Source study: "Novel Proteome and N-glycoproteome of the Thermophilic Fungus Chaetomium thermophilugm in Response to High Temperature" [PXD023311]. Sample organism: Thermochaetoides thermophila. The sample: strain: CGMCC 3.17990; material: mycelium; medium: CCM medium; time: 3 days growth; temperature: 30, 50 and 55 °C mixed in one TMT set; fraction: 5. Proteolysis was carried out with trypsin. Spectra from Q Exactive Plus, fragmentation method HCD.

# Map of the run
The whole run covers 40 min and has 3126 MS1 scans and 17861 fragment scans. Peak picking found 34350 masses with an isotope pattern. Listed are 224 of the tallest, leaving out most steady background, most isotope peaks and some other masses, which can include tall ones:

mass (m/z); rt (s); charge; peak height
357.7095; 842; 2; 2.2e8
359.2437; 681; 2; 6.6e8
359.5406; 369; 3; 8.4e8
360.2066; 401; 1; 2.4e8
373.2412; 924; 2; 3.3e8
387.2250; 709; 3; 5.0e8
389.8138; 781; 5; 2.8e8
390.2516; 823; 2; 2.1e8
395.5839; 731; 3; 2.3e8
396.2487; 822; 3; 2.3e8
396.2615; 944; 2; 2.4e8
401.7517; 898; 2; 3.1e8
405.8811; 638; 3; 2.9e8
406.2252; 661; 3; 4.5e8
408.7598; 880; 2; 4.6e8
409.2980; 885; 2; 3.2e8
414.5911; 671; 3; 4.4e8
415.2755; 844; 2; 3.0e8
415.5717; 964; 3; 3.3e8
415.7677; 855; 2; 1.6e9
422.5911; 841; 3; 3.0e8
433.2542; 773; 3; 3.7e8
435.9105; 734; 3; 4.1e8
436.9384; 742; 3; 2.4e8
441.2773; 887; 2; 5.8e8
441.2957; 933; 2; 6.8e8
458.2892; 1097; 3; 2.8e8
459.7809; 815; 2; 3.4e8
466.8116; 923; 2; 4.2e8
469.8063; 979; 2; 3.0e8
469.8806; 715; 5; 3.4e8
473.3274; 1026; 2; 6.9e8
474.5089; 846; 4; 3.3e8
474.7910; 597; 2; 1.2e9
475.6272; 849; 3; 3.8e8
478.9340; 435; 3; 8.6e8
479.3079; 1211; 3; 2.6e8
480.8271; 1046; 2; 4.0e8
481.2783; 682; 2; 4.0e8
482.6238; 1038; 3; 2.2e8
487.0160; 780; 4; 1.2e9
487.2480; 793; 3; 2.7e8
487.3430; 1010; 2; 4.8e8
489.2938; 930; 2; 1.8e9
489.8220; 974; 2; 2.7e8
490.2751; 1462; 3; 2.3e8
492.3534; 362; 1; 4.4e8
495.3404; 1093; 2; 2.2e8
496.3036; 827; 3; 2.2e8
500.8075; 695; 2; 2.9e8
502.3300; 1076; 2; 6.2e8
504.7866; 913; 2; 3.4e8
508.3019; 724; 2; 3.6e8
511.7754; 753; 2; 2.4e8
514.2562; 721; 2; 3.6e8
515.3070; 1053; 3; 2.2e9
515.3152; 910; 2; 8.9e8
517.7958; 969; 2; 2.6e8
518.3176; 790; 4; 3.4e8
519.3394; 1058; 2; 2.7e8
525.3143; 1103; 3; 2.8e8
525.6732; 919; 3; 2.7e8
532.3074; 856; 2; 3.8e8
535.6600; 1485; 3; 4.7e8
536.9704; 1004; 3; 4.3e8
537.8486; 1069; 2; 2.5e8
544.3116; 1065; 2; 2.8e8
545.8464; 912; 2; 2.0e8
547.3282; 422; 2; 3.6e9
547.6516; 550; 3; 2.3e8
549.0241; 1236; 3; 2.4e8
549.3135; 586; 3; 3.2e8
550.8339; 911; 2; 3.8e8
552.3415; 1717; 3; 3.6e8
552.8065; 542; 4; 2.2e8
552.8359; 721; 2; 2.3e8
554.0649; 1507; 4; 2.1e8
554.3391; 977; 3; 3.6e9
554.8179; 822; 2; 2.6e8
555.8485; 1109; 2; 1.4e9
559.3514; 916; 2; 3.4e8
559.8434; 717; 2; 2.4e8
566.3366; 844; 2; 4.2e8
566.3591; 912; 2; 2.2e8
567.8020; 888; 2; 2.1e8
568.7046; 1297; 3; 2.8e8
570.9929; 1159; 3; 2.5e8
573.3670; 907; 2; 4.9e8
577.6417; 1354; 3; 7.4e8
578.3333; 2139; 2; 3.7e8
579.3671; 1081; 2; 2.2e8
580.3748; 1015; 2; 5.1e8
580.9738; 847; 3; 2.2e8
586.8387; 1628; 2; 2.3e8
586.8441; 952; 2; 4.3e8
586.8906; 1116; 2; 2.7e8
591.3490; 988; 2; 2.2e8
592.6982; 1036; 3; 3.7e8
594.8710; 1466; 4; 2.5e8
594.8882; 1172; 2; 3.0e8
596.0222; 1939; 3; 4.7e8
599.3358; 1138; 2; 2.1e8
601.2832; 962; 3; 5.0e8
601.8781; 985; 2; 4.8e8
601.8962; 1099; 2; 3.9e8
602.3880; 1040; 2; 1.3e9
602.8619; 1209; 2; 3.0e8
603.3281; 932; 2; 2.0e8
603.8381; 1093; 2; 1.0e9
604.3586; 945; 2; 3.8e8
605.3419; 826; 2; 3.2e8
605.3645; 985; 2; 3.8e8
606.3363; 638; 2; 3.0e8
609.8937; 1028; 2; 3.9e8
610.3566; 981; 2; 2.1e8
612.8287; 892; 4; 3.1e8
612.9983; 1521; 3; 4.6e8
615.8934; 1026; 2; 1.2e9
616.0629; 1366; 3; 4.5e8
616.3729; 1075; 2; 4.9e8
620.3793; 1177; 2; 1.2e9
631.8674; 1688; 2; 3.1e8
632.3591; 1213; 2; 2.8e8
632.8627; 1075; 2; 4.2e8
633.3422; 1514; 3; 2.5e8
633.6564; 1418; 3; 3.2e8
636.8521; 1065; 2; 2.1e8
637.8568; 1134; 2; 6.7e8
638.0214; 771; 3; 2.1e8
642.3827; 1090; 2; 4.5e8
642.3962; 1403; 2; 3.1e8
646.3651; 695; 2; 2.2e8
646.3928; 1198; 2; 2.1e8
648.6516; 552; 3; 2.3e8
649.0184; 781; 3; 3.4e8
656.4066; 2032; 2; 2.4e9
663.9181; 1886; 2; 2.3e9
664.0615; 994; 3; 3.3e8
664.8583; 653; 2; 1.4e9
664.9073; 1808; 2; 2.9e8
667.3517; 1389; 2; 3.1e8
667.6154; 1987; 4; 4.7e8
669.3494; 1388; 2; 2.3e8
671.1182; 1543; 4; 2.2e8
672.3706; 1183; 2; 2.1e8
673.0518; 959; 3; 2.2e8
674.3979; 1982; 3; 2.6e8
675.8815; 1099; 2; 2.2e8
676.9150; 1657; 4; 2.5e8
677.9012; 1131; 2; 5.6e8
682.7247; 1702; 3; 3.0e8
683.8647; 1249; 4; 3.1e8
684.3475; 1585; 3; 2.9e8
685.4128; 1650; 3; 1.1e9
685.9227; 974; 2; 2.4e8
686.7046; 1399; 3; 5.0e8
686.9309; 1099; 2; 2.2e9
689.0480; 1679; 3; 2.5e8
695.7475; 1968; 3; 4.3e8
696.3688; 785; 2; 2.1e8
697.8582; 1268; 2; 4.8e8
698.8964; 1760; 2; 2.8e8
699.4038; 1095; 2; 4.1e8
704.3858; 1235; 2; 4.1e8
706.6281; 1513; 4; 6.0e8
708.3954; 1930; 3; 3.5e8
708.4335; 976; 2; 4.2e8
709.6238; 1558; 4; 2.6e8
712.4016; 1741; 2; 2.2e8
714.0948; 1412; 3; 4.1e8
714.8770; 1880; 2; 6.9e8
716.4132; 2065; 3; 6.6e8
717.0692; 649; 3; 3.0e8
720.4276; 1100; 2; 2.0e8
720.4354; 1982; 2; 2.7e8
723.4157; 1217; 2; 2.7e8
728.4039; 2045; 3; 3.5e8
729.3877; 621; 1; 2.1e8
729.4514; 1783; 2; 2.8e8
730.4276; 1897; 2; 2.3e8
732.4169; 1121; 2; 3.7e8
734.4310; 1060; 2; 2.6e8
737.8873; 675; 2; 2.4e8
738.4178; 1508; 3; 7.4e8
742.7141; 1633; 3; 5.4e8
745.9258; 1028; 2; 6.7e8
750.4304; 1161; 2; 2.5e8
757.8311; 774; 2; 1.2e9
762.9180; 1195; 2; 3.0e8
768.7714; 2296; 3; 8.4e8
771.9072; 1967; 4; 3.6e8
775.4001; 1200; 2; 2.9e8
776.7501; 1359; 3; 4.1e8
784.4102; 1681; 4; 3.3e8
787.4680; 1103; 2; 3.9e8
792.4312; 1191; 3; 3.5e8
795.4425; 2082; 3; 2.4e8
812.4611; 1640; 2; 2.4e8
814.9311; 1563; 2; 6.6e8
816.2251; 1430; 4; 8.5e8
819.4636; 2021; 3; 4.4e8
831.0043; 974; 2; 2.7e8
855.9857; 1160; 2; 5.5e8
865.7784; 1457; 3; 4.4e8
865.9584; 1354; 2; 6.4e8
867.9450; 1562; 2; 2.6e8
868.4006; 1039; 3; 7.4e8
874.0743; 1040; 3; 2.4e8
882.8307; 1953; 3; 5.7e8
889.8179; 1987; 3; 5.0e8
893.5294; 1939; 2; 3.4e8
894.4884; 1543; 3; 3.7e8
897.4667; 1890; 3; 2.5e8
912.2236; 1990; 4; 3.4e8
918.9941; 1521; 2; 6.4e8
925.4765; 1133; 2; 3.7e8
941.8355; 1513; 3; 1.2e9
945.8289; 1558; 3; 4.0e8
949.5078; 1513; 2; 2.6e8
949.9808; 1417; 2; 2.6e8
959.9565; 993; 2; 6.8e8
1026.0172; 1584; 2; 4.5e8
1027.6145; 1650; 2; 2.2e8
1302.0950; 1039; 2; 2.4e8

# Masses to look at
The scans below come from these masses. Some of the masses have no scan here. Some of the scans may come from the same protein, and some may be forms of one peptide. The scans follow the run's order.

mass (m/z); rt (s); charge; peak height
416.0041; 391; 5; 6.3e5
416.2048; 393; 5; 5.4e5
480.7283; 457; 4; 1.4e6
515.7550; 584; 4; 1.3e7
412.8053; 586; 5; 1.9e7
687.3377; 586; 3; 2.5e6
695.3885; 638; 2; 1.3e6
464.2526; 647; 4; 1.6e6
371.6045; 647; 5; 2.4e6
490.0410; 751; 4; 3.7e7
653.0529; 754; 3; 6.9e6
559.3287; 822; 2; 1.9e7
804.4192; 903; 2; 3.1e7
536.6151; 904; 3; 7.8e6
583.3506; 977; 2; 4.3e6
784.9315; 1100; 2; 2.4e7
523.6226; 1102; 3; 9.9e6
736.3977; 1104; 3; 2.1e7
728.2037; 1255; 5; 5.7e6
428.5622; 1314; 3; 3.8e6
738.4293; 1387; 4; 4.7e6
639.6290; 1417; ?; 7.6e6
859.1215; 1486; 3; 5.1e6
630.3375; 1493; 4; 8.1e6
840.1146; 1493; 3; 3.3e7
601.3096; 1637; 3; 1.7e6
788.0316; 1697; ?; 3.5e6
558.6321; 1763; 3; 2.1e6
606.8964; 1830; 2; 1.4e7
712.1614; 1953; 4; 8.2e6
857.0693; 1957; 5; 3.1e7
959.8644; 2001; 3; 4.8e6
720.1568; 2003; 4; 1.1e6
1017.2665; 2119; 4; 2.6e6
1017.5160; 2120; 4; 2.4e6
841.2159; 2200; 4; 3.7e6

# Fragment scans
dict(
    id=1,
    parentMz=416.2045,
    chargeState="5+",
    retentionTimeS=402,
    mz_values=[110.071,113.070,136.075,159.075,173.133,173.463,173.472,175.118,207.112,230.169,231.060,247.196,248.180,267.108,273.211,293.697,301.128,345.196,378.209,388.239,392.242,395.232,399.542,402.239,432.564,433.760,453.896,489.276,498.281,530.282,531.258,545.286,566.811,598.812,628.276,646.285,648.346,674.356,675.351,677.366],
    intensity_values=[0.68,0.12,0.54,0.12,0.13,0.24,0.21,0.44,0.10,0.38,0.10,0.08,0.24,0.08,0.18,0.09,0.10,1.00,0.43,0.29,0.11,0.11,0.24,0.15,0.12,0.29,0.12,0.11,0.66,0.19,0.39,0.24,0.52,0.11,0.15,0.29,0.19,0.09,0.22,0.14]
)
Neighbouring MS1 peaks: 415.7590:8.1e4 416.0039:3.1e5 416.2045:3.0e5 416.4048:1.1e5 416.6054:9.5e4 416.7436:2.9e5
Best match: (tmt)-DADDAYHEM(ox)HNK(tmt)R picked at isotope +1, firm
From: Pre-mRNA splicing factor (Srp1)-like protein (CTHT_0045250, G0S9B7, Chaetomium thermophilum)
Annotation: 345.196: b1, 110.071: immonium H, 498.281: y6-CH4SO++, 136.075: immonium Y, 566.811: y7-CH4SO++, 175.118: y1, 531.258: b3, 230.169: intact tag, 388.239: a2, 646.285: b4, 399.542: y7+++, 530.282: y6++, 628.276: b4-H2O, 453.896: y8+++, 392.242: y4++, 598.812: y7++, 301.128: int YH, 231.060: int DD, 267.108: int HE

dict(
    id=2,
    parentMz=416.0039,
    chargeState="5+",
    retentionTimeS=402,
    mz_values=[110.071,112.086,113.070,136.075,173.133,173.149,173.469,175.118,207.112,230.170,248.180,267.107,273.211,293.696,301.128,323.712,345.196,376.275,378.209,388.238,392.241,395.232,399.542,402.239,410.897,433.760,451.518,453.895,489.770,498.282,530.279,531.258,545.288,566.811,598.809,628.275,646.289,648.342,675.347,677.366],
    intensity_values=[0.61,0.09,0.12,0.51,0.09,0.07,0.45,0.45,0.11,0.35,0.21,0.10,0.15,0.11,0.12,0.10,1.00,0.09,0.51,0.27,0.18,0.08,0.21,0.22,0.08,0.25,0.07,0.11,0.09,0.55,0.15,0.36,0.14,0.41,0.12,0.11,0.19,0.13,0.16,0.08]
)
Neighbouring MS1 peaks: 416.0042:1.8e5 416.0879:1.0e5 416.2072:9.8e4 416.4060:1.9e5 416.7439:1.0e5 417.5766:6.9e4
Best match: (tmt)-DADDAYHEM(ox)HNK(tmt)R, firm
From: Pre-mRNA splicing factor (Srp1)-like protein (CTHT_0045250, G0S9B7, Chaetomium thermophilum)
Annotation: 345.196: b1, 110.071: immonium H, 498.282: y6-CH4SO++, 136.075: immonium Y, 175.118: y1, 566.811: y7-CH4SO++, 531.258: b3, 230.170: intact tag, 388.238: a2, 399.542: y7+++, 646.289: b4, 392.241: y4++, 530.279: y6++, 598.809: y7++, 301.128: int YH, 628.275: b4-H2O, 453.895: y8+++, 267.107: int HE, 323.712: y3++, 112.086: immonium R-NH3

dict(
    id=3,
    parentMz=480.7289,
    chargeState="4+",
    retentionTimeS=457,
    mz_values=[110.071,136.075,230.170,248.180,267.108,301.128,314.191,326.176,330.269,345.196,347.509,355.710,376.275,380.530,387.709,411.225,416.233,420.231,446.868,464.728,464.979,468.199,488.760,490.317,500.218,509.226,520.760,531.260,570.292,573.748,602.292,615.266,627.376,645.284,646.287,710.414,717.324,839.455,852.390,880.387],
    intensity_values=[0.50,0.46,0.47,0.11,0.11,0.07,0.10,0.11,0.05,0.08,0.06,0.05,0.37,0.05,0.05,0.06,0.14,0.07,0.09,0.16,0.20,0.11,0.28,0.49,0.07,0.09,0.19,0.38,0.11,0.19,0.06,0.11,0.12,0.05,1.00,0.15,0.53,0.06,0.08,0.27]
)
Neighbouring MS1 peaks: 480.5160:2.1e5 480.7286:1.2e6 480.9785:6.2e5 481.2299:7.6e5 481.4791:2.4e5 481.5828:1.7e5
Against scan 2, the neutral mass is about 156.10 Da lighter. Shared peaks include scan 2's b1, b3 and b4. Moved by the same mass, divided by the ion's charge: that scan's y4++ to 314.191 (y3++ here), y7++ to 520.760 (y6++ here), y7+++ to 347.509 (y6+++ here).
Best match: (tmt)-DADDAYHEM(ox)HNK(tmt), firm
From: Pre-mRNA splicing factor (Srp1)-like protein (CTHT_0045250, G0S9B7, Chaetomium thermophilum)
Annotation: 646.287: b4, 717.324: b5, 110.071: immonium H, 490.317: y2, 230.170: intact tag, 136.075: immonium Y, 531.260: b3, 376.275: y1, 488.760: y6-CH4SO++, 880.387: b6, 464.979: precursor-CH4SO++++ isotope, 573.748: b8++, 520.760: y6++, 464.728: precursor-CH4SO++++, 710.414: y4-CH4SO, 416.233: b2, 627.376: y3, 570.292: y7-CH4SO++, 267.108: int HE, 314.191: y3++, 509.226: b7++, 852.390: a6, 345.196: b1, 301.128: int YH, 500.218: b7-H2O++, 602.292: y7++, 839.455: y5-CH4SO, 347.509: y6+++, 355.710: y4-CH4SO++, 387.709: y4++

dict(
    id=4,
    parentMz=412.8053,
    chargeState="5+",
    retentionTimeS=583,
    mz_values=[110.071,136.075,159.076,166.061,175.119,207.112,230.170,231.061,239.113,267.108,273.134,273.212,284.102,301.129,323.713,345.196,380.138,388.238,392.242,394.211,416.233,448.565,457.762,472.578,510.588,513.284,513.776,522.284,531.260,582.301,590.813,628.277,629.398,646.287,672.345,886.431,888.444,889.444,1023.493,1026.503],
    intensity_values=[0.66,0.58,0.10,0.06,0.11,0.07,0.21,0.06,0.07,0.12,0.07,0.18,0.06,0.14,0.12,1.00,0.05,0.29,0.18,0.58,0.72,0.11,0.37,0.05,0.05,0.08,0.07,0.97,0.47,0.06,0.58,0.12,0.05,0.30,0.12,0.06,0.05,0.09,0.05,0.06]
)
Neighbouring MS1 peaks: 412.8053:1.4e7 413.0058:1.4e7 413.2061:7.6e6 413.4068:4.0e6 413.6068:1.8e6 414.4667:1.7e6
Relative to scan 2, this peptide measures about 15.99 Da lighter. The peaks in common include scan 2's b1, b3, b4, y1, y3++ and y4++. Moved by the same mass, divided by the ion's charge: that scan's y6++ to 522.284, y7++ to 590.813, y7+++ to 394.211, y8+++ to 448.565.
Best match: (tmt)-DADDAYHEMHNK(tmt)R, firm
From: Pre-mRNA splicing factor (Srp1)-like protein (CTHT_0045250, G0S9B7, Chaetomium thermophilum)
Annotation: 345.196: b1, 522.284: y6++, 416.233: b2, 110.071: immonium H, 136.075: immonium Y, 590.813: y7++, 394.211: y7+++, 531.260: b3, 457.762: y5++, 646.287: b4, 388.238: a2, 230.170: intact tag, 392.242: y4++, 301.129: int YH, 628.277: b4-H2O, 672.345: y8++, 267.108: int HE, 323.713: y3++, 175.119: y1, 448.565: y8+++, 513.776: y6-NH3++, 239.113: int HE-CO, 273.134: int YH-CO, 582.301: y7-NH3++, 231.061: int DD, 629.398: y3-NH3, 510.588: y10+++

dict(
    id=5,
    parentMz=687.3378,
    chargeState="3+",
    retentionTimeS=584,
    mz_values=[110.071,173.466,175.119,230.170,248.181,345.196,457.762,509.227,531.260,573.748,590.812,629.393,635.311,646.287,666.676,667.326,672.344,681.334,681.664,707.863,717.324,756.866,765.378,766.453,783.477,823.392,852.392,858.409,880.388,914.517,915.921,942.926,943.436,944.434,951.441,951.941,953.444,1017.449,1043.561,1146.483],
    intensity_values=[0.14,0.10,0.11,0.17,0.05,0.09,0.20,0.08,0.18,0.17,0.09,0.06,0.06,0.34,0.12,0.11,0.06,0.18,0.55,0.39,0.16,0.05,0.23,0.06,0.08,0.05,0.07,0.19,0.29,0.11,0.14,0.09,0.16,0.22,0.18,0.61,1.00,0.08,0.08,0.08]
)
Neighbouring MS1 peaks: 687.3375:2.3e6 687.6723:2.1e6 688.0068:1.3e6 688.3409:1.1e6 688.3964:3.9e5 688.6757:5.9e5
The same neutral mass as scan 4, in a different charge state and at about the same time. Shared peaks include scan 4's b1, b3, b4, y1, y5++, y7++ and y8++.
Best match: (tmt)-DADDAYHEMHNK(tmt)R, firm
From: Pre-mRNA splicing factor (Srp1)-like protein (CTHT_0045250, G0S9B7, Chaetomium thermophilum)
Annotation: 681.664: precursor-NH3+++, 707.863: y9++, 646.287: b4, 880.388: b6, 765.378: y10++, 457.762: y5++, 858.409: y12++, 531.260: b3, 681.334: precursor-H2O+++, 573.748: b8++, 230.170: intact tag, 717.324: b5, 110.071: immonium H, 175.119: y1, 914.517: y5, 590.812: y7++, 345.196: b1, 1043.561: y6, 783.477: y4, 1146.483: b8, 509.227: b7++, 1017.449: b7, 852.392: a6, 672.344: y8++, 766.453: y4-NH3, 629.393: y3-NH3, 756.866: y10-NH3++

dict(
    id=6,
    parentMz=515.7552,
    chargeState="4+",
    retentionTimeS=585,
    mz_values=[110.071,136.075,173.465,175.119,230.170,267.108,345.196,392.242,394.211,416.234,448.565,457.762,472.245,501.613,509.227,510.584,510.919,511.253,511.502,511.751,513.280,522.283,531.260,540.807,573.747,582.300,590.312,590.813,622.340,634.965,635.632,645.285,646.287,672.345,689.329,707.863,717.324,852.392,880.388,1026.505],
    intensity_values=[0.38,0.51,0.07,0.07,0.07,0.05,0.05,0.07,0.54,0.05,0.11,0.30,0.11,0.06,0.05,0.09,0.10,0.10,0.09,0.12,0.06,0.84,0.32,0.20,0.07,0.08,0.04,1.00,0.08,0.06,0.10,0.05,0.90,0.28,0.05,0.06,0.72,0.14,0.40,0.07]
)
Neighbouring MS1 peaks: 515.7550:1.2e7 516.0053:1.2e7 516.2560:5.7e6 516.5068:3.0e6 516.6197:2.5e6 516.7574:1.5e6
Same neutral mass as scan 5, at another charge and at about the same time. Recurring here: that scan's b6, b7++, b8++, y1, y5++, y7++, y8++ and y9++.
Best match: (tmt)-DADDAYHEMHNK(tmt)R, firm
From: Pre-mRNA splicing factor (Srp1)-like protein (CTHT_0045250, G0S9B7, Chaetomium thermophilum)
Annotation: 590.813: y7++, 646.287: b4, 522.283: y6++, 717.324: b5, 394.211: y7+++, 136.075: immonium Y, 880.388: b6, 110.071: immonium H, 531.260: b3, 457.762: y5++, 672.345: y8++, 852.392: a6, 511.751: precursor-NH3++++ isotope, 448.565: y8+++, 472.245: y9+++, 511.253: precursor-H2O++++, 510.919: y10+++ isotope, 511.502: precursor-NH3++++, 510.584: y10+++, 582.300: y7-NH3++, 175.119: y1, 573.747: b8++, 392.242: y4++, 230.170: intact tag, 707.863: y9++, 513.280: y6-H2O++, 267.108: int HE, 345.196: b1, 689.329: a5, 509.227: b7++, 416.234: b2

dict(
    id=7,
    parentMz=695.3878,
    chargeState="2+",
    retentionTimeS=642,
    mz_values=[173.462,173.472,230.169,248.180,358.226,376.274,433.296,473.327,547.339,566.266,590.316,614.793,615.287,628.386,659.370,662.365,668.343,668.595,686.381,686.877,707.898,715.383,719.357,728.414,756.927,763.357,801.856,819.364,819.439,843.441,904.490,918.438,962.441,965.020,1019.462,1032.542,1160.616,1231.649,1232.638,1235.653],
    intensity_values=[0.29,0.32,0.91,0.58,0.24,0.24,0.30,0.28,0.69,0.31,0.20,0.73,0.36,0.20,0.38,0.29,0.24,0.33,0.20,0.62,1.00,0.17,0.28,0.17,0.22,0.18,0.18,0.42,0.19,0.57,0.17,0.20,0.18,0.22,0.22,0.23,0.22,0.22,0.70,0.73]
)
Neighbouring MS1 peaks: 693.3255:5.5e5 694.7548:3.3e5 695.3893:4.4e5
Best match: (tmt)-QQEIN(deam)GNK(tmt), firm
From: Dolichyl-phosphate-mannose--protein mannosyltransferase (CTHT_0059600, G0SET1, Chaetomium thermophilum)
Annotation: 230.169: intact tag, 547.339: y3, 686.877: precursor-NH3++, 843.441: b5, 662.365: y4, 358.226: b1, 376.274: y1, 1032.542: y7, 686.381: precursor-H2O++, 904.490: y6, 728.414: b4

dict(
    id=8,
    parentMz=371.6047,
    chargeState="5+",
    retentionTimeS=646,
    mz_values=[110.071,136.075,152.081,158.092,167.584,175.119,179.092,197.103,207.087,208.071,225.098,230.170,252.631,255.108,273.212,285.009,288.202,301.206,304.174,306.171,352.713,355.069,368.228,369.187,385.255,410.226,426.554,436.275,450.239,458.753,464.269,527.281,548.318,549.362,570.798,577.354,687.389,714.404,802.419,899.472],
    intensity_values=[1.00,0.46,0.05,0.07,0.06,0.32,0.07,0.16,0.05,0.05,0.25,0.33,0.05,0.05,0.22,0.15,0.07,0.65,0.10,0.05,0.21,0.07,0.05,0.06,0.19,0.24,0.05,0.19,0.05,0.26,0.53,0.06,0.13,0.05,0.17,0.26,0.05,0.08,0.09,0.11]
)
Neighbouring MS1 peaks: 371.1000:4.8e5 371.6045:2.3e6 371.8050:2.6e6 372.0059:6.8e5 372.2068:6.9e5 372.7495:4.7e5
Best match: (tmt)-AYLHSHPDRYPLR, firm
From: Dolichyl-phosphate-mannose--protein mannosyltransferase (CTHT_0059600, G0SET1, Chaetomium thermophilum)
Annotation: 110.071: immonium H, 301.206: b1, 464.269: b2, 136.075: immonium Y, 230.170: intact tag, 175.119: y1, 458.753: y7++, 577.354: b3, 225.098: int HS, 410.226: y6++, 273.212: a1, 352.713: y5++, 385.255: y3, 436.275: a2, 570.798: y9++, 197.103: int HS-CO, 548.318: y4, 899.472: y7-NH3, 802.419: y6-NH3, 288.202: y2, 158.092: y1-NH3, 369.187: int PDR, 527.281: y8++, 306.171: y7+++, 426.554: y10+++, 368.228: y3-NH3, 450.239: y7-NH3++, 207.087: int HS-H2O, 549.362: a3, 687.389: y5-NH3

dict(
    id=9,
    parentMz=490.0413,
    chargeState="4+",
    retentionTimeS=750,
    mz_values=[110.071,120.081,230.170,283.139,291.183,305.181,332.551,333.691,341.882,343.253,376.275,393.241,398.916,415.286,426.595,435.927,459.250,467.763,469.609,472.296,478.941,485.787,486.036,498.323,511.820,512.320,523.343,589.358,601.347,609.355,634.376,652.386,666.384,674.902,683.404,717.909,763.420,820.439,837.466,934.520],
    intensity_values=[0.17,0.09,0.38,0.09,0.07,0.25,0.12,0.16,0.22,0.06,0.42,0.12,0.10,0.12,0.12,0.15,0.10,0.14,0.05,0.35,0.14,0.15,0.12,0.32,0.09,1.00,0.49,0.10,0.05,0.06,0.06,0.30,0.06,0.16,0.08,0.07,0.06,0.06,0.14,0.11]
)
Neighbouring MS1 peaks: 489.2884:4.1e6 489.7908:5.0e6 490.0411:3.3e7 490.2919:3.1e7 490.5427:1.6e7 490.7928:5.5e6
Best match: (tmt)-IEHGK(tmt)PGQEFK(tmt), firm
From: Dolichyl-phosphate-mannose--protein mannosyltransferase (CTHT_0059600, G0SET1, Chaetomium thermophilum)
Annotation: 512.320: b5++, 523.343: y2, 376.275: y1, 230.170: intact tag, 472.296: b2, 652.386: y3, 305.181: b3++, 341.882: b5+++, 110.071: immonium H, 674.902: y8++, 333.691: b4++, 435.927: b8+++, 485.787: precursor-NH3++++, 467.763: y6++, 478.941: b9+++, 837.466: y5, 393.241: b7+++, 486.036: precursor-NH3++++ isotope, 415.286: int GK(tmt), 934.520: y6, 459.250: y6-NH3++, 589.358: b7++, 283.139: int PGQ, 120.081: immonium F, 717.909: b9++, 343.253: b1, 820.439: y5-NH3, 634.376: y3-H2O, 763.420: y4-NH3, 609.355: b3

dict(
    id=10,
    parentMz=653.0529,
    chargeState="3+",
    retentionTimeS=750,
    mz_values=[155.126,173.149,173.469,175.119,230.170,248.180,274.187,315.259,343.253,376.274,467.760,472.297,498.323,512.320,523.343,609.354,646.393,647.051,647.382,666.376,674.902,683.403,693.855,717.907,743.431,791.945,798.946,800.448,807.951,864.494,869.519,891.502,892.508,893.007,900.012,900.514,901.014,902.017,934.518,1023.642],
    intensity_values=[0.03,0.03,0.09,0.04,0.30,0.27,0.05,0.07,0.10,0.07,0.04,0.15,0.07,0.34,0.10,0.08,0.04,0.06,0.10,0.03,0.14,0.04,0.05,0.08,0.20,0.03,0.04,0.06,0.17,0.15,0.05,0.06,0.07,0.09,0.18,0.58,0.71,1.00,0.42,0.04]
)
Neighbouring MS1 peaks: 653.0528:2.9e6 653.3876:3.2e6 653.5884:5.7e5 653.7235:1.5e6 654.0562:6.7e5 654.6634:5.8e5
Same neutral mass as scan 9, at another charge and at about the same time. The peaks in common include that scan's b3, b5++, b9++, y1, y2, y6, y6++ and y8++.
Best match: (tmt)-IEHGK(tmt)PGQEFK(tmt), firm
From: Dolichyl-phosphate-mannose--protein mannosyltransferase (CTHT_0059600, G0SET1, Chaetomium thermophilum)
Annotation: 934.518: y6, 512.320: b5++, 230.170: intact tag, 743.431: y9++, 807.951: y10++, 472.297: b2, 674.902: y8++, 343.253: b1, 523.343: y2, 647.382: precursor-NH3+++, 717.907: b9++, 609.354: b3, 376.274: y1, 315.259: a1, 647.051: precursor-H2O+++, 1023.642: b5, 467.760: y6++, 798.946: y10-H2O++, 646.393: y7++, 666.376: b4

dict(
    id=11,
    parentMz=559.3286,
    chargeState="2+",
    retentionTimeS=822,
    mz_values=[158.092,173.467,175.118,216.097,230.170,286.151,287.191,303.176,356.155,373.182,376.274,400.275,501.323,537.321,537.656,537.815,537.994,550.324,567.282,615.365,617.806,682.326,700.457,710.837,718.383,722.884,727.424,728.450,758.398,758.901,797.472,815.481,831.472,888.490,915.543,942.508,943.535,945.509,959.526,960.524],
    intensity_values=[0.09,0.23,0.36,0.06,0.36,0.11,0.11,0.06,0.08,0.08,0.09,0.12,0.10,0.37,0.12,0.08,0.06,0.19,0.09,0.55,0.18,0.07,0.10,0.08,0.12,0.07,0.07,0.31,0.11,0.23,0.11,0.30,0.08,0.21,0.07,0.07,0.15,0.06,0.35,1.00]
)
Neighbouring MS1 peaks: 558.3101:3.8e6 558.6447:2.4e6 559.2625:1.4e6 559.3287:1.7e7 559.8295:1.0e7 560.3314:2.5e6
Best match: (tmt)-GLTNLSQR, firm
From: BHLH domain-containing protein (CTHT_0040640, G0SA14, Chaetomium thermophilum)
Annotation: 615.365: b4, 175.118: y1, 230.170: intact tag, 728.450: b5, 815.481: b6, 550.324: precursor-H2O++, 943.535: b7, 718.383: y6, 400.275: b2, 286.151: y2-NH3, 287.191: b1, 797.472: b6-H2O, 700.457: a5, 501.323: b3, 158.092: y1-NH3, 831.472: y7, 373.182: y3-NH3, 915.543: a7, 303.176: y2, 216.097: int TN

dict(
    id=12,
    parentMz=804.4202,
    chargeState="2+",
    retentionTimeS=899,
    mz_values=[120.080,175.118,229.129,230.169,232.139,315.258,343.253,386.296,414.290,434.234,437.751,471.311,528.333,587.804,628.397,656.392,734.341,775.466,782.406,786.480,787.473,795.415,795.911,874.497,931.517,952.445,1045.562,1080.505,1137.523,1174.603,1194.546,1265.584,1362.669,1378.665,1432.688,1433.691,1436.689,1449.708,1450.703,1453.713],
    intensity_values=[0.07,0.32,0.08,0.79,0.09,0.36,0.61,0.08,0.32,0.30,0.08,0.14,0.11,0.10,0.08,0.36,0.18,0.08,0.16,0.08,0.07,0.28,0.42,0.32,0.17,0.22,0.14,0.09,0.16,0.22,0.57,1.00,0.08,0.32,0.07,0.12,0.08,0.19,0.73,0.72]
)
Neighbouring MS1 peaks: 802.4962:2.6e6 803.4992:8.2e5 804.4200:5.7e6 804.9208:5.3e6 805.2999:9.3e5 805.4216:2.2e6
Best match: (tmt)-LAGGQFAGNESTAR, firm
From: Nucleoporin NIC96 (NIC96, G0S024, Chaetomium thermophilum)
Annotation: 1265.584: y13, 230.169: intact tag, 343.253: b1, 1194.546: y12, 795.911: precursor-NH3++, 315.258: a1, 656.392: b5, 414.290: b2, 175.118: y1, 874.497: b7, 434.234: y4, 795.415: precursor-H2O++, 1174.603: b10, 952.445: y9, 734.341: y7, 931.517: b8, 1137.523: y11, 471.311: b3, 1045.562: b9, 528.333: b4, 1080.505: y10, 628.397: a5, 386.296: a2, 1362.669: b12, 229.129: y2-NH3, 120.080: immonium F

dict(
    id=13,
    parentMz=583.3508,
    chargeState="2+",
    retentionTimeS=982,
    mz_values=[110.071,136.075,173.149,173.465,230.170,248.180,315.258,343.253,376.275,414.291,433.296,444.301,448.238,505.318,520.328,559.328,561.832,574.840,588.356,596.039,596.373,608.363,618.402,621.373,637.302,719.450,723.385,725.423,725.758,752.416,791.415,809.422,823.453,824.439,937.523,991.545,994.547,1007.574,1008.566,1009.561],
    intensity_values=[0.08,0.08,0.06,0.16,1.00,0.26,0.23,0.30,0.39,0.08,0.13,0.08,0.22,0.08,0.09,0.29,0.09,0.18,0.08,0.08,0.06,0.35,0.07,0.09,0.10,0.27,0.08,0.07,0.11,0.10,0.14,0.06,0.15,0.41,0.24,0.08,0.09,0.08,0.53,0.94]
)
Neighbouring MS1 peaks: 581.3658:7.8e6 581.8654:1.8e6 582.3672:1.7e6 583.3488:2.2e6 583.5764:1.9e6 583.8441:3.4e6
Best match: (tmt)-LAMSTGK(tmt), firm
From: Major facilitator superfamily (MFS) profile domain-containing protein (CTHT_0040210, G0S8S9, Chaetomium thermophilum)
Annotation: 230.170: intact tag, 376.275: y1, 343.253: b1, 315.258: a1, 574.840: precursor-NH3++, 823.453: y6, 433.296: y2, 752.416: y5, 621.373: y4, 414.291: b2

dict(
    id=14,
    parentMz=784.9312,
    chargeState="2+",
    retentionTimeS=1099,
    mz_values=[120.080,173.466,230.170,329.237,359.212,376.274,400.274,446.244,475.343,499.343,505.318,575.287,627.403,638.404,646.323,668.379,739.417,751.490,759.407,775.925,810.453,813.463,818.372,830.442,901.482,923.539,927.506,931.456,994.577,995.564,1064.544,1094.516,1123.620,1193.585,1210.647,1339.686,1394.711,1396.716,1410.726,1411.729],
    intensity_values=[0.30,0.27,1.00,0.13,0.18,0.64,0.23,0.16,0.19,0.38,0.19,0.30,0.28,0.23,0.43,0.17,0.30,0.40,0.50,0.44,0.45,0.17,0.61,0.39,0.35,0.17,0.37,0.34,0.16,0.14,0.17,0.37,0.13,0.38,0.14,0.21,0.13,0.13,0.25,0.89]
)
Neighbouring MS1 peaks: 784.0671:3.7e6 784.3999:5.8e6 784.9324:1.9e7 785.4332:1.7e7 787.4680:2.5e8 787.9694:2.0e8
Best match: (tmt)-SEEAIAAYEK(tmt), firm
From: Peroxisomal targeting signal receptor (CTHT_0008970, G0S072, Chaetomium thermophilum)
Annotation: 230.170: intact tag, 376.274: y1, 759.407: b5, 810.453: y5, 775.925: precursor-H2O++, 646.323: b4, 830.442: b6, 1193.585: b9, 901.482: b7, 739.417: y4, 575.287: b3, 505.318: y2, 668.379: y3, 923.539: y6, 1064.544: b8, 994.577: y7, 446.244: b2, 1123.620: y8

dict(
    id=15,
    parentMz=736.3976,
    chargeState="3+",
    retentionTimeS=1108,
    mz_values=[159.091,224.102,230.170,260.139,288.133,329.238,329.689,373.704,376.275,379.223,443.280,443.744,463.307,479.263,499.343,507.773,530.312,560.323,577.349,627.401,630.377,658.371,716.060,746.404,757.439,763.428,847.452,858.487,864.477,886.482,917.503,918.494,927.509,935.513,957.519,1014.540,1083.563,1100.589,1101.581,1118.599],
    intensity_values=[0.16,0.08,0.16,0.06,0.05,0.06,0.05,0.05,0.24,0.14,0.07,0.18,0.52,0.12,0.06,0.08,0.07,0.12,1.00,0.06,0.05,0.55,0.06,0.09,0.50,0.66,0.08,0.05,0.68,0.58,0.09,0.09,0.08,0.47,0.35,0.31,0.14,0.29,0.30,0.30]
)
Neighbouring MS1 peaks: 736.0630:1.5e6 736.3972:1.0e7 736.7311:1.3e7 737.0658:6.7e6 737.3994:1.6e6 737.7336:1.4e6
Best match: (tmt)-LGEEDLQSREAWWK(tmt) picked at isotope +2, tentative
From: N-acetyltransferase domain-containing protein (CTHT_0046660, G0S9P8, Chaetomium thermophilum), if the peptide is right
Annotation: 886.482: b6, 658.371: b4, 1014.540: b7, 1101.581: b8, 376.275: y1, 159.091: immonium W, 1083.563: b8-H2O, 858.487: a6, 630.377: a4

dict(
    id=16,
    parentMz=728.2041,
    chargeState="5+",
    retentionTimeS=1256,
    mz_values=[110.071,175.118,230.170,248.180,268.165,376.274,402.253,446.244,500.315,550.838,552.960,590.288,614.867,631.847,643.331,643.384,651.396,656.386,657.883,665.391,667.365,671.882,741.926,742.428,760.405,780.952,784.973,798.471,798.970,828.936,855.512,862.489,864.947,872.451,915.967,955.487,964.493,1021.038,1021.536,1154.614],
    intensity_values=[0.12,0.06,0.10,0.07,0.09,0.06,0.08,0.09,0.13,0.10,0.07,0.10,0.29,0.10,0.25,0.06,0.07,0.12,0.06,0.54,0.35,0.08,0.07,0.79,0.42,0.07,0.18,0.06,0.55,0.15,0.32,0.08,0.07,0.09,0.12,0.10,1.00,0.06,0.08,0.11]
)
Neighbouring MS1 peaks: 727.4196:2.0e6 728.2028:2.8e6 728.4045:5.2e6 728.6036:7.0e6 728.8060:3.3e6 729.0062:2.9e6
Best match: (tmt)-TDK(tmt)PVTQTPGLLPSSHWASLK(tmt)DETANR, firm
From: Methyltransferase-like protein (CTHT_0029030, G0S816, Chaetomium thermophilum)
Annotation: 964.493: y15++, 742.428: b10++, 798.970: b11++, 665.391: b8++, 760.405: y11++, 667.365: y10++, 855.512: b12++, 614.867: b7++, 643.331: y15+++, 828.936: y12++, 500.315: b5++, 915.967: y14++, 656.386: b8-H2O++, 110.071: immonium H, 1154.614: y19++, 631.847: y9++, 955.487: y15-H2O++, 590.288: y5, 230.170: intact tag, 550.838: b6++, 446.244: b2, 872.451: y13++, 268.165: int PGL, 1021.536: y16++ isotope, 402.253: b3++, 552.960: y12+++, 175.118: y1, 1021.038: y16++

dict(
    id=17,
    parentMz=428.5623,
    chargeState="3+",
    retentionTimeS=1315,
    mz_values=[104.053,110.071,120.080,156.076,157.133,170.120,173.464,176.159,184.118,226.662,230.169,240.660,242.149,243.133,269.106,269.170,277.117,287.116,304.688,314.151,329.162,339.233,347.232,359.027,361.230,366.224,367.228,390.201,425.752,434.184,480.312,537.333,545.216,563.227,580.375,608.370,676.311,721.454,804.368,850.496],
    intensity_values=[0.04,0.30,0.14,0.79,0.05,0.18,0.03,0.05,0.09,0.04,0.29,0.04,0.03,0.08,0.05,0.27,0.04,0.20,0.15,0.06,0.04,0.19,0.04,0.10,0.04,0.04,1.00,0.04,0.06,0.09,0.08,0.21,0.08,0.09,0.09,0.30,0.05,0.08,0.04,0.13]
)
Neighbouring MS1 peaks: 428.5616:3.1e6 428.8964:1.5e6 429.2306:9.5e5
Best match: (tmt)-HIGALEFMH, firm
From: Methyltransferase-like protein (CTHT_0029030, G0S816, Chaetomium thermophilum)
Annotation: 367.228: b1, 156.076: y1, 110.071: immonium H, 608.370: b4, 230.169: intact tag, 269.170: b3++, 537.333: b3, 287.116: y2, 339.233: a1, 304.688: b4++, 120.080: immonium F, 850.496: b6, 434.184: y3, 580.375: a4, 563.227: y4, 184.118: b1++, 243.133: int LE, 545.216: y4-H2O, 721.454: b5, 480.312: b2, 425.752: b6++, 269.106: y2-H2O, 676.311: y5, 804.368: y7, 104.053: immonium M, 240.660: b2++, 361.230: b5++, 390.201: int LEF, 277.117: int EF, 242.149: int IGA

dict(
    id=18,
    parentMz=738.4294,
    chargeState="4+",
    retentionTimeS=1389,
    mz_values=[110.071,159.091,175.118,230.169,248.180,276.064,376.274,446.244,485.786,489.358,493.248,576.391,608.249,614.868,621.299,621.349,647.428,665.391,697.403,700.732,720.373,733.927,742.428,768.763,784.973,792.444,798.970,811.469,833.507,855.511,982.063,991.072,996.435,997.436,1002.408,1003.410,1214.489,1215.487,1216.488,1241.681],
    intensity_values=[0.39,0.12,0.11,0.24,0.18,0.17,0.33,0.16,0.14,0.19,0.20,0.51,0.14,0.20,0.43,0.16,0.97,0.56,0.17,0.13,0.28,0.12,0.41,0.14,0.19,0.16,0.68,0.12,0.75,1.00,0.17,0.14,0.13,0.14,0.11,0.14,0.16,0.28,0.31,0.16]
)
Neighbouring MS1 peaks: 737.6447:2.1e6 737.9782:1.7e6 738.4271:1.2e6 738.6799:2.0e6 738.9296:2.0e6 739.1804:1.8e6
Compared with scan 16, this peptide measures about 686.30 Da lighter. Shared peaks include scan 16's b2, b7++, b8++, b10++, b11++ and b12++. Moved by the same mass, divided by the ion's charge: that scan's y12++ to 485.786 (y6++ here), y15++ to 621.349 (y9++ here), y19++ to 811.469 (y13++ here).
Best match: (tmt)-TDK(tmt)PVTQTPGLLPSSHWASLK(tmt), firm
From: Methyltransferase-like protein (CTHT_0029030, G0S816, Chaetomium thermophilum)
Annotation: 855.511: b12++, 647.428: y4, 833.507: y5, 798.970: b11++, 665.391: b8++, 576.391: y3, 742.428: b10++, 110.071: immonium H, 376.274: y1, 230.169: intact tag, 614.868: b7++, 489.358: y2, 982.063: b15-H2O++, 792.444: b18+++, 446.244: b2, 1241.681: y9, 621.349: y9++, 485.786: y6++, 991.072: b15++, 768.763: b17+++, 811.469: y13++, 733.927: precursor-H2O++++, 159.091: immonium W

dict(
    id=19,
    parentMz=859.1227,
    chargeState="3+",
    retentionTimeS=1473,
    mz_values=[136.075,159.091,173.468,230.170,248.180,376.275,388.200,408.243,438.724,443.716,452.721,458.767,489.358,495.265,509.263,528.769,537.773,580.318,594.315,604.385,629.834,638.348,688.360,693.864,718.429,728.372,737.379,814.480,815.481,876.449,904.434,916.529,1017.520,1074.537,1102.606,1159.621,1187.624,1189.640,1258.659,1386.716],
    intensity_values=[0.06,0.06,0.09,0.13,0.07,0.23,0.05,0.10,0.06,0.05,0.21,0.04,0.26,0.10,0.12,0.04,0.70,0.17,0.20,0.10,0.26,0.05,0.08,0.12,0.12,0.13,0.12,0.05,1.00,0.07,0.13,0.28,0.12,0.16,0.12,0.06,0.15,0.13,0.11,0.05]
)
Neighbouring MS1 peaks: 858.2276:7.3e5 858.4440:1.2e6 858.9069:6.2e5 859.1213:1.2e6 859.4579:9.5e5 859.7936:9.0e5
Best match: (tmt)-TYH(cam)SEIGIAQSWTPNDLK(tmt), fair
From: Methyltransferase-like protein (CTHT_0029030, G0S816, Chaetomium thermophilum), if the peptide is right
Annotation: 815.481: y5, 537.773: b7++, 916.529: y6, 489.358: y2, 629.834: b9++, 376.275: y1, 452.721: b5++, 594.315: b8++, 1074.537: b7, 1187.624: b8, 230.170: intact tag, 904.434: b5, 1189.640: y8, 728.372: b11-H2O++, 693.864: b10++, 718.429: y4, 737.379: b11++, 509.263: b6++, 1102.606: y7, 1017.520: b6, 1258.659: b9, 408.243: y5++, 604.385: y3, 688.360: b3, 159.091: immonium W, 136.075: immonium Y, 1159.621: a8, 388.200: b4++, 443.716: b5-H2O++, 1386.716: b10, 458.767: y6++, 528.769: b7-H2O++

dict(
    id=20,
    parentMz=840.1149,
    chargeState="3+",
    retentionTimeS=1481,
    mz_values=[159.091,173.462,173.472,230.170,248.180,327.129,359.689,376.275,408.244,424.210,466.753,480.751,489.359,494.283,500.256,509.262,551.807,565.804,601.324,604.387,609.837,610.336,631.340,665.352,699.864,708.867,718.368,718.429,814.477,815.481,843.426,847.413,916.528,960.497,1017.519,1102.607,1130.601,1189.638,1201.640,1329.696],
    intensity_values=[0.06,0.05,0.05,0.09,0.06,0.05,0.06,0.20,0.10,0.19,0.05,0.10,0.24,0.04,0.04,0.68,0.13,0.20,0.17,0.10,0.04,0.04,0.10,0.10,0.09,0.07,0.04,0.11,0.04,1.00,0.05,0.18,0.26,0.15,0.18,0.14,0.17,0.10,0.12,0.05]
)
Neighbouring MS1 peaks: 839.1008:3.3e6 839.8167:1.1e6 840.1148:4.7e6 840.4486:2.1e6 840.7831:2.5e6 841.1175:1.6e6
Best match: (tmt)-TYHSEIGIAQSWTPNDLK(tmt), firm
From: Methyltransferase-like protein (CTHT_0029030, G0S816, Chaetomium thermophilum)
Annotation: 815.481: y5, 509.262: b7++, 916.528: y6, 489.359: y2, 376.275: y1, 565.804: b8++, 424.210: b5++, 1017.519: b7, 847.413: b5, 1130.601: b8, 601.324: b9++, 960.497: b6, 1102.607: y7, 551.807: y7++, 1201.640: b9, 718.429: y4, 408.244: y5++, 665.352: b10++, 604.387: y3, 1189.638: y8, 631.340: b3, 480.751: b6++, 699.864: b11-H2O++, 230.170: intact tag, 708.867: b11++, 159.091: immonium W, 359.689: b4++, 843.426: b13-H2O++, 327.129: int PND, 1329.696: b10, 500.256: b7-H2O++, 718.368: b4, 494.283: b2

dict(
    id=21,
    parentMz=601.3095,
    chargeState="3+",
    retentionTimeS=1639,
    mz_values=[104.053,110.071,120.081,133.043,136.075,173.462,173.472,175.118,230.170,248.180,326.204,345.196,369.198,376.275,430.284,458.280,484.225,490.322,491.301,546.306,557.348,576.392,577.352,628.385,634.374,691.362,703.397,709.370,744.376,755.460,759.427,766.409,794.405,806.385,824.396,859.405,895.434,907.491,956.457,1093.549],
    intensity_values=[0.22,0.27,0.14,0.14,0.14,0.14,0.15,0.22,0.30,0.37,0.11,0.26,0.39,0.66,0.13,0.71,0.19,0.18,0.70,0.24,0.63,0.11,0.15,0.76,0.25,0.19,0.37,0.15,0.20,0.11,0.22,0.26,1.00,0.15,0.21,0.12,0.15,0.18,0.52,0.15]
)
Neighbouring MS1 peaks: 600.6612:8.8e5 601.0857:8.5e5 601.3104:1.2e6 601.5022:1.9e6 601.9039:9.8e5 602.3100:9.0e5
Best match: (tmt)-FLSGC(cam)IADW(diox)DK(tmt), good
From: Methyltransferase-like protein (CTHT_0029030, G0S816, Chaetomium thermophilum)
Annotation: 794.405: b5, 491.301: y2, 376.275: y1, 230.170: intact tag, 766.409: a5, 634.374: b4, 824.396: y4, 691.362: y3-H2O, 907.491: b6, 490.322: b2, 577.352: b3, 709.370: y3, 1093.549: b8, 895.434: y5, 806.385: y4-H2O, 133.043: immonium C(cam), 120.081: immonium F

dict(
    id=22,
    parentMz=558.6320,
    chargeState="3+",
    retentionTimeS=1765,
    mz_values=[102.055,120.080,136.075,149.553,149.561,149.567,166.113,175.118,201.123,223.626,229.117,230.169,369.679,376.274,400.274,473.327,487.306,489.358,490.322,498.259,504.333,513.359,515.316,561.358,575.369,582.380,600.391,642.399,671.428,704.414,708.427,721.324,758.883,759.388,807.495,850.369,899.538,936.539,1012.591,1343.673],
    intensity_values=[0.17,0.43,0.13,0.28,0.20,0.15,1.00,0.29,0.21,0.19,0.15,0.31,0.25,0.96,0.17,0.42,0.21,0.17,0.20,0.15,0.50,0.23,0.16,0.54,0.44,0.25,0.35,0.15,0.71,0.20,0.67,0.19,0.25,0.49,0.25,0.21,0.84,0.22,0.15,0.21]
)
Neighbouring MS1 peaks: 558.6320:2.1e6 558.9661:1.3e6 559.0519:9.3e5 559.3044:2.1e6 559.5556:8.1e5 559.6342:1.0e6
Best match: (tmt)-LFAFVEYEDRR, firm
From: Pre-mRNA splicing factor (Srp1)-like protein (CTHT_0045250, G0S9B7, Chaetomium thermophilum)
Annotation: 166.113: y2++, 708.427: b4, 561.358: b3, 120.080: immonium F, 230.169: intact tag, 175.118: y1, 369.679: y5++, 807.495: b5, 936.539: b6, 1343.673: b9, 850.369: y6-NH3, 490.322: b2, 721.324: y5-NH3, 223.626: y3++, 102.055: immonium E, 136.075: immonium Y

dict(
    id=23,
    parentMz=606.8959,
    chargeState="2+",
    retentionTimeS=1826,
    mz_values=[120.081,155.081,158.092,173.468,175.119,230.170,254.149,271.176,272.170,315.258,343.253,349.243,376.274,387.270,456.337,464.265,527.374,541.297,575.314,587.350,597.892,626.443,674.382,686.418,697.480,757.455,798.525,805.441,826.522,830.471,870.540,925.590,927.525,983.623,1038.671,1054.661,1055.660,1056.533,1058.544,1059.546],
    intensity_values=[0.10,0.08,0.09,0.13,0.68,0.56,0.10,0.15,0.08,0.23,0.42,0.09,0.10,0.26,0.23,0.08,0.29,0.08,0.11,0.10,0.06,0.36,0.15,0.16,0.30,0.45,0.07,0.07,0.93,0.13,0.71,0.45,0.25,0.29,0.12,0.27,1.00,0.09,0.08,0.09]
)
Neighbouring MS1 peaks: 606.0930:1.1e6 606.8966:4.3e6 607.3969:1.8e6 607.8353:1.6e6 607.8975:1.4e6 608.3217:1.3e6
Best match: (tmt)-LLAVAEVIR, firm
From: Glutamyl-tRNA(Gln) amidotransferase subunit A, mitochondrial (CTHT_0013200, G0S1D4, Chaetomium thermophilum)
Annotation: 826.522: b6, 870.540: y8, 175.119: y1, 230.170: intact tag, 925.590: b7, 757.455: y7, 343.253: b1, 626.443: b4, 697.480: b5, 527.374: b3, 387.270: y3, 315.258: a1, 456.337: b2, 686.418: y6, 271.176: y2-NH3, 1038.671: b8, 587.350: y5, 158.092: y1-NH3, 798.525: a6, 597.892: precursor-H2O++

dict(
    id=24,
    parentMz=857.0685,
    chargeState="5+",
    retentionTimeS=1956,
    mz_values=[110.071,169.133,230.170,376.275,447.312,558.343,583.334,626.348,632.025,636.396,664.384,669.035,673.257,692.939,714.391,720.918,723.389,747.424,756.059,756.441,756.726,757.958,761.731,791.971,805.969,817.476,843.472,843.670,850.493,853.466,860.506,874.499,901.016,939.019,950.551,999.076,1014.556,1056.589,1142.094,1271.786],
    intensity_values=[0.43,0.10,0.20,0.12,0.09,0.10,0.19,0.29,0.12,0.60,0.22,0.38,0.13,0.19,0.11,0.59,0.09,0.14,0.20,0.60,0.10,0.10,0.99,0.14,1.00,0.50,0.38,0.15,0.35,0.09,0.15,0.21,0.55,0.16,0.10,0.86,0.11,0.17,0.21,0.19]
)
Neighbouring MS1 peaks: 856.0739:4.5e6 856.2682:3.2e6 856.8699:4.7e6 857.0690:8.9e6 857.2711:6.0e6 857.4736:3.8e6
Best match: (tmt)-ALLASLREEIDAVHEQYDPVTGEELPK(tmt)PSWAK(tmt) picked at isotope +2, firm
From: Uncharacterized protein (CTHT_0018780, G0S2X0, Chaetomium thermophilum)
Annotation: 805.969: b13++, 761.731: b18+++, 999.076: y14++, 756.441: b12++, 636.396: y7++, 720.918: b11++, 901.016: y12++, 817.476: y5, 110.071: immonium H, 669.035: b16+++, 850.493: y11++, 626.348: b15+++, 874.499: b14++, 1142.094: b18++, 230.170: intact tag, 692.939: y8++, 583.334: b14+++, 1271.786: y7, 1056.589: y15++, 939.019: b15++, 747.424: b12-H2O++, 376.275: y1, 950.551: y13++, 447.312: y2, 723.389: b17+++

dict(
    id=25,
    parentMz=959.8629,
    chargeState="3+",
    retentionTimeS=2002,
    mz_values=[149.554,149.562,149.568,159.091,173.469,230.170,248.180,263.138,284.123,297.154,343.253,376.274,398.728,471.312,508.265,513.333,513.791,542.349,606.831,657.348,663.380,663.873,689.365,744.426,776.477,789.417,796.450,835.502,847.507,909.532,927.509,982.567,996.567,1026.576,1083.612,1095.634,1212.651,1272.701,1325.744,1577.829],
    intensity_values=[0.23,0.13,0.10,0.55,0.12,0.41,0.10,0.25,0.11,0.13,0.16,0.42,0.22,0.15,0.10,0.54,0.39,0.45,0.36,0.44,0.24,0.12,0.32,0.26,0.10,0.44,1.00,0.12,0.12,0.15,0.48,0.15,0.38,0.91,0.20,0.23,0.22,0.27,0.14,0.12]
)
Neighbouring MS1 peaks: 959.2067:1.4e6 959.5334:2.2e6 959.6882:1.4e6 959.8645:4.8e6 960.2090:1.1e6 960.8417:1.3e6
Best match: (tmt)-QIAPSSNVWLVEDIVSLPADHK(tmt) picked at isotope +1, firm
From: Dolichyl-phosphate-mannose--protein mannosyltransferase (CTHT_0059600, G0SET1, Chaetomium thermophilum)
Annotation: 796.450: y5, 1026.576: b8, 159.091: immonium W, 513.333: y2, 927.509: b7, 542.349: b3, 376.274: y1, 230.170: intact tag, 996.567: y7, 1095.634: y8, 1212.651: b9, 398.728: y5++, 909.532: y6, 471.312: b2, 1325.744: b10, 284.123: int PAD

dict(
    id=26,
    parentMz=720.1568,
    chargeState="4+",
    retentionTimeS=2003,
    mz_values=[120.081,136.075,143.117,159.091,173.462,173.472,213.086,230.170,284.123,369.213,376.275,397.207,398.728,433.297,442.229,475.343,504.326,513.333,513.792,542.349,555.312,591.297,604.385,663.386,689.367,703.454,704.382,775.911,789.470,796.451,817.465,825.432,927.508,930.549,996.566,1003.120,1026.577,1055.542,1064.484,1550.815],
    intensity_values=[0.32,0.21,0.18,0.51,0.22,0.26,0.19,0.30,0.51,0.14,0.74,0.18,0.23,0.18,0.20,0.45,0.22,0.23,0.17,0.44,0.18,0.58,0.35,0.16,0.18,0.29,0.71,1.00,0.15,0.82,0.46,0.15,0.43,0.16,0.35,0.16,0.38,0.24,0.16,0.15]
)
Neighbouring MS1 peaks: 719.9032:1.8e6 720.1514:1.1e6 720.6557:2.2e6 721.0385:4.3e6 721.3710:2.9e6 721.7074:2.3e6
Best match: (tmt)-QIAPSSNVWLVEDIVSLPADHK(tmt) picked at isotope +1, good
From: Dolichyl-phosphate-mannose--protein mannosyltransferase (CTHT_0059600, G0SET1, Chaetomium thermophilum)
Annotation: 796.451: y5, 376.275: y1, 159.091: immonium W, 284.123: int PAD, 542.349: b3, 927.508: b7, 1026.577: b8, 996.566: y7, 230.170: intact tag, 513.333: y2, 398.728: y5++, 397.207: int LPAD, 369.213: int IAPS

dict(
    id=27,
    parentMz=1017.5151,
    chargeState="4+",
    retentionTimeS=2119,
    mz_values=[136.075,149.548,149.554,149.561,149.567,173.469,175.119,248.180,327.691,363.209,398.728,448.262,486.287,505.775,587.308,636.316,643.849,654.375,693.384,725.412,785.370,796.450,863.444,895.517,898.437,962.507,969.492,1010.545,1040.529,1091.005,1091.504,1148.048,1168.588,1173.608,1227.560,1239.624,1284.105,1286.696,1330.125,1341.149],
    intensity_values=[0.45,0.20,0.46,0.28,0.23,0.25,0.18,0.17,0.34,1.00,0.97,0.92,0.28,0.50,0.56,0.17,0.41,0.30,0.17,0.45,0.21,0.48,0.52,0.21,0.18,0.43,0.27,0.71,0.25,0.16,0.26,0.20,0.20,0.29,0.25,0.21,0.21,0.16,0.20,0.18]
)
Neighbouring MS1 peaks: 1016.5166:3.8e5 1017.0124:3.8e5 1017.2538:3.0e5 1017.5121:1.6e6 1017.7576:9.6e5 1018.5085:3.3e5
Best match: (tmt)-AANPAAAVDYLVLIC(cam)LNADEAAGGQQAQAALC(cam)HEALR picked at isotope +2, good
From: Nucleoporin NIC96 (NIC96, G0S024, Chaetomium thermophilum)
Annotation: 1010.545: b9, 796.450: b7, 136.075: immonium Y, 725.412: b6, 654.375: b5, 1173.608: b10, 486.287: b3, 969.492: y8, 1091.504: y21++ isotope, 1227.560: y23++, 1040.529: y9, 1284.105: y24++, 785.370: y6, 1239.624: y11, 895.517: b8, 1168.588: y10, 175.119: y1, 1286.696: b11, 1091.005: y21++

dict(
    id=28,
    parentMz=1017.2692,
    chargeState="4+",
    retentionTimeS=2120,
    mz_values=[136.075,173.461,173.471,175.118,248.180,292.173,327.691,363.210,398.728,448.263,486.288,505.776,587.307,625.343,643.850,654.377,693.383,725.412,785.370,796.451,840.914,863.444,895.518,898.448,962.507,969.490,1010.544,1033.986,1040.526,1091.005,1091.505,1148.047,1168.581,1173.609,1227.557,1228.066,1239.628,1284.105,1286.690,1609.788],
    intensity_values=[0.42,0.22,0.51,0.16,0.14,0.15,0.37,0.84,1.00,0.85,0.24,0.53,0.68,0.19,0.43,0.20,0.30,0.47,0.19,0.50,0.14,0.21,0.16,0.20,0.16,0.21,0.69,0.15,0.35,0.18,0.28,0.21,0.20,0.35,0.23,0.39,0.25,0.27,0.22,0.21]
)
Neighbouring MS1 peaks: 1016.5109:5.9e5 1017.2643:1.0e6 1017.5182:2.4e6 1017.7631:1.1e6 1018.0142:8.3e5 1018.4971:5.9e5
Best match: (tmt)-AANPAAAVDYLVLIC(cam)LNADEAAGGQQAQAALC(cam)HEALR picked at isotope +1, firm
From: Nucleoporin NIC96 (NIC96, G0S024, Chaetomium thermophilum)
Annotation: 1010.544: b9, 796.451: b7, 725.412: b6, 136.075: immonium Y, 1228.066: y23++ isotope, 1173.609: b10, 1040.526: y9, 1091.505: y21++ isotope, 1284.105: y24++, 1239.628: y11, 486.288: b3, 1227.557: y23++, 1286.690: b11, 969.490: y8, 1609.788: y15, 1168.581: y10, 654.377: b5, 898.448: y7, 625.343: y5, 785.370: y6, 1091.005: y21++, 895.518: b8, 175.118: y1, 1033.986: y20++, 840.914: y16++

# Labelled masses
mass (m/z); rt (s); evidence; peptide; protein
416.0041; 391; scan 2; (tmt)-DADDAYHEM(ox)HNK(tmt)R; Pre-mRNA splicing factor (Srp1)-like protein (G0S9B7)
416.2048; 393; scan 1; (tmt)-DADDAYHEM(ox)HNK(tmt)R picked at isotope +1; Pre-mRNA splicing factor (Srp1)-like protein (G0S9B7)
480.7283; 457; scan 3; (tmt)-DADDAYHEM(ox)HNK(tmt); Pre-mRNA splicing factor (Srp1)-like protein (G0S9B7)
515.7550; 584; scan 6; (tmt)-DADDAYHEMHNK(tmt)R; Pre-mRNA splicing factor (Srp1)-like protein (G0S9B7)
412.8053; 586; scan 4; (tmt)-DADDAYHEMHNK(tmt)R; Pre-mRNA splicing factor (Srp1)-like protein (G0S9B7)
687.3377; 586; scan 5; (tmt)-DADDAYHEMHNK(tmt)R; Pre-mRNA splicing factor (Srp1)-like protein (G0S9B7)
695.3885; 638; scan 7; (tmt)-QQEIN(deam)GNK(tmt); Dolichyl-phosphate-mannose--protein mannosyltransferase (G0SET1)
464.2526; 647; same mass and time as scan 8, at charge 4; (tmt)-AYLHSHPDRYPLR; Dolichyl-phosphate-mannose--protein mannosyltransferase (G0SET1)
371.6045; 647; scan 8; (tmt)-AYLHSHPDRYPLR; Dolichyl-phosphate-mannose--protein mannosyltransferase (G0SET1)
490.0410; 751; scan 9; (tmt)-IEHGK(tmt)PGQEFK(tmt); Dolichyl-phosphate-mannose--protein mannosyltransferase (G0SET1)
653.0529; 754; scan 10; (tmt)-IEHGK(tmt)PGQEFK(tmt); Dolichyl-phosphate-mannose--protein mannosyltransferase (G0SET1)
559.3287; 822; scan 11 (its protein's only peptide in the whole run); (tmt)-GLTNLSQR; BHLH domain-containing protein (G0SA14) (rests on one peptide)
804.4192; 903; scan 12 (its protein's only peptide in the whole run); (tmt)-LAGGQFAGNESTAR; NIC96 (rests on one peptide)
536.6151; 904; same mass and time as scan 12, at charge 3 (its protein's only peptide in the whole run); (tmt)-LAGGQFAGNESTAR; NIC96 (rests on one peptide)
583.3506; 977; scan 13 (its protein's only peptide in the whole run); (tmt)-LAMSTGK(tmt); Major facilitator superfamily (MFS) profile domain-containing protein (G0S8S9) (rests on one peptide)
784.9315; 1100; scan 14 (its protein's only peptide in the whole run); (tmt)-SEEAIAAYEK(tmt); Peroxisomal targeting signal receptor (G0S072) (rests on one peptide)
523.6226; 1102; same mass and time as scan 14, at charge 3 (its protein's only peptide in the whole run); (tmt)-SEEAIAAYEK(tmt); Peroxisomal targeting signal receptor (G0S072) (rests on one peptide)
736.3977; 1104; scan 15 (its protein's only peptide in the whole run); (tmt)-LGEEDLQSREAWWK(tmt) picked at isotope +2 (uncertain); N-acetyltransferase domain-containing protein (G0S9P8), if the peptide is right (rests on one peptide)
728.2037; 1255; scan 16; (tmt)-TDK(tmt)PVTQTPGLLPSSHWASLK(tmt)DETANR; Methyltransferase-like protein (G0S816)
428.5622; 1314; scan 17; (tmt)-HIGALEFMH; Methyltransferase-like protein (G0S816)
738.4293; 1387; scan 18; (tmt)-TDK(tmt)PVTQTPGLLPSSHWASLK(tmt); Methyltransferase-like protein (G0S816)
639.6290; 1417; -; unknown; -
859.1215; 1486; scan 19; (tmt)-TYH(cam)SEIGIAQSWTPNDLK(tmt) (uncertain); Methyltransferase-like protein (G0S816), if the peptide is right
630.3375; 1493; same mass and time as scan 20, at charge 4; (tmt)-TYHSEIGIAQSWTPNDLK(tmt); Methyltransferase-like protein (G0S816)
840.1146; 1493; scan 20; (tmt)-TYHSEIGIAQSWTPNDLK(tmt); Methyltransferase-like protein (G0S816)
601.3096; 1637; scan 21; (tmt)-FLSGC(cam)IADW(diox)DK(tmt); Methyltransferase-like protein (G0S816)
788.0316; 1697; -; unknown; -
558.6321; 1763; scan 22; (tmt)-LFAFVEYEDRR; Pre-mRNA splicing factor (Srp1)-like protein (G0S9B7)
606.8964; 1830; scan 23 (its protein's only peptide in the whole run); (tmt)-LLAVAEVIR; Glutamyl-tRNA(Gln) amidotransferase subunit A, mitochondrial (G0S1D4) (rests on one peptide)
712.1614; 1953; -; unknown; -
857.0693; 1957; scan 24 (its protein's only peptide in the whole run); (tmt)-ALLASLREEIDAVHEQYDPVTGEELPK(tmt)PSWAK(tmt) picked at isotope +2; Uncharacterized protein (G0S2X0) (rests on one peptide)
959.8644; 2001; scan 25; (tmt)-QIAPSSNVWLVEDIVSLPADHK(tmt) picked at isotope +1; Dolichyl-phosphate-mannose--protein mannosyltransferase (G0SET1)
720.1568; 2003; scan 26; (tmt)-QIAPSSNVWLVEDIVSLPADHK(tmt) picked at isotope +1; Dolichyl-phosphate-mannose--protein mannosyltransferase (G0SET1)
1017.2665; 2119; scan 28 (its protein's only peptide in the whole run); (tmt)-AANPAAAVDYLVLIC(cam)LNADEAAGGQQAQAALC(cam)HEALR picked at isotope +1; NIC96 (rests on one peptide)
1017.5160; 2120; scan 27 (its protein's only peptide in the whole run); (tmt)-AANPAAAVDYLVLIC(cam)LNADEAAGGQQAQAALC(cam)HEALR picked at isotope +2; NIC96 (rests on one peptide)
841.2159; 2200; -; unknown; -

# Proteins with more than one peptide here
- Scans 1, 2, 3, 4, 5, 6 and 22: 3 peptides of Pre-mRNA splicing factor (Srp1)-like protein (CTHT_0045250, G0S9B7, Chaetomium thermophilum). These scans cover residues 47-70 of its 214 residues.
- Scans 7, 8, 9, 10, 25 and 26: 4 peptides of Dolichyl-phosphate-mannose--protein mannosyltransferase (CTHT_0059600, G0SET1, Chaetomium thermophilum). These scans cover residues 355-367, 464-474 and 505-534 of its 784 residues.
- Scans 12, 27 and 28: 2 peptides of Nucleoporin NIC96 (NIC96, G0S024, Chaetomium thermophilum). These scans cover residues 788-824 and 1061-1074 of its 1112 residues.
- Scans 16, 17, 18, 20 and 21: 5 peptides of Methyltransferase-like protein (CTHT_0029030, G0S816, Chaetomium thermophilum). These scans cover residues 9-35, 70-96 and 185-195 of its 355 residues. Scan 19 may belong here too.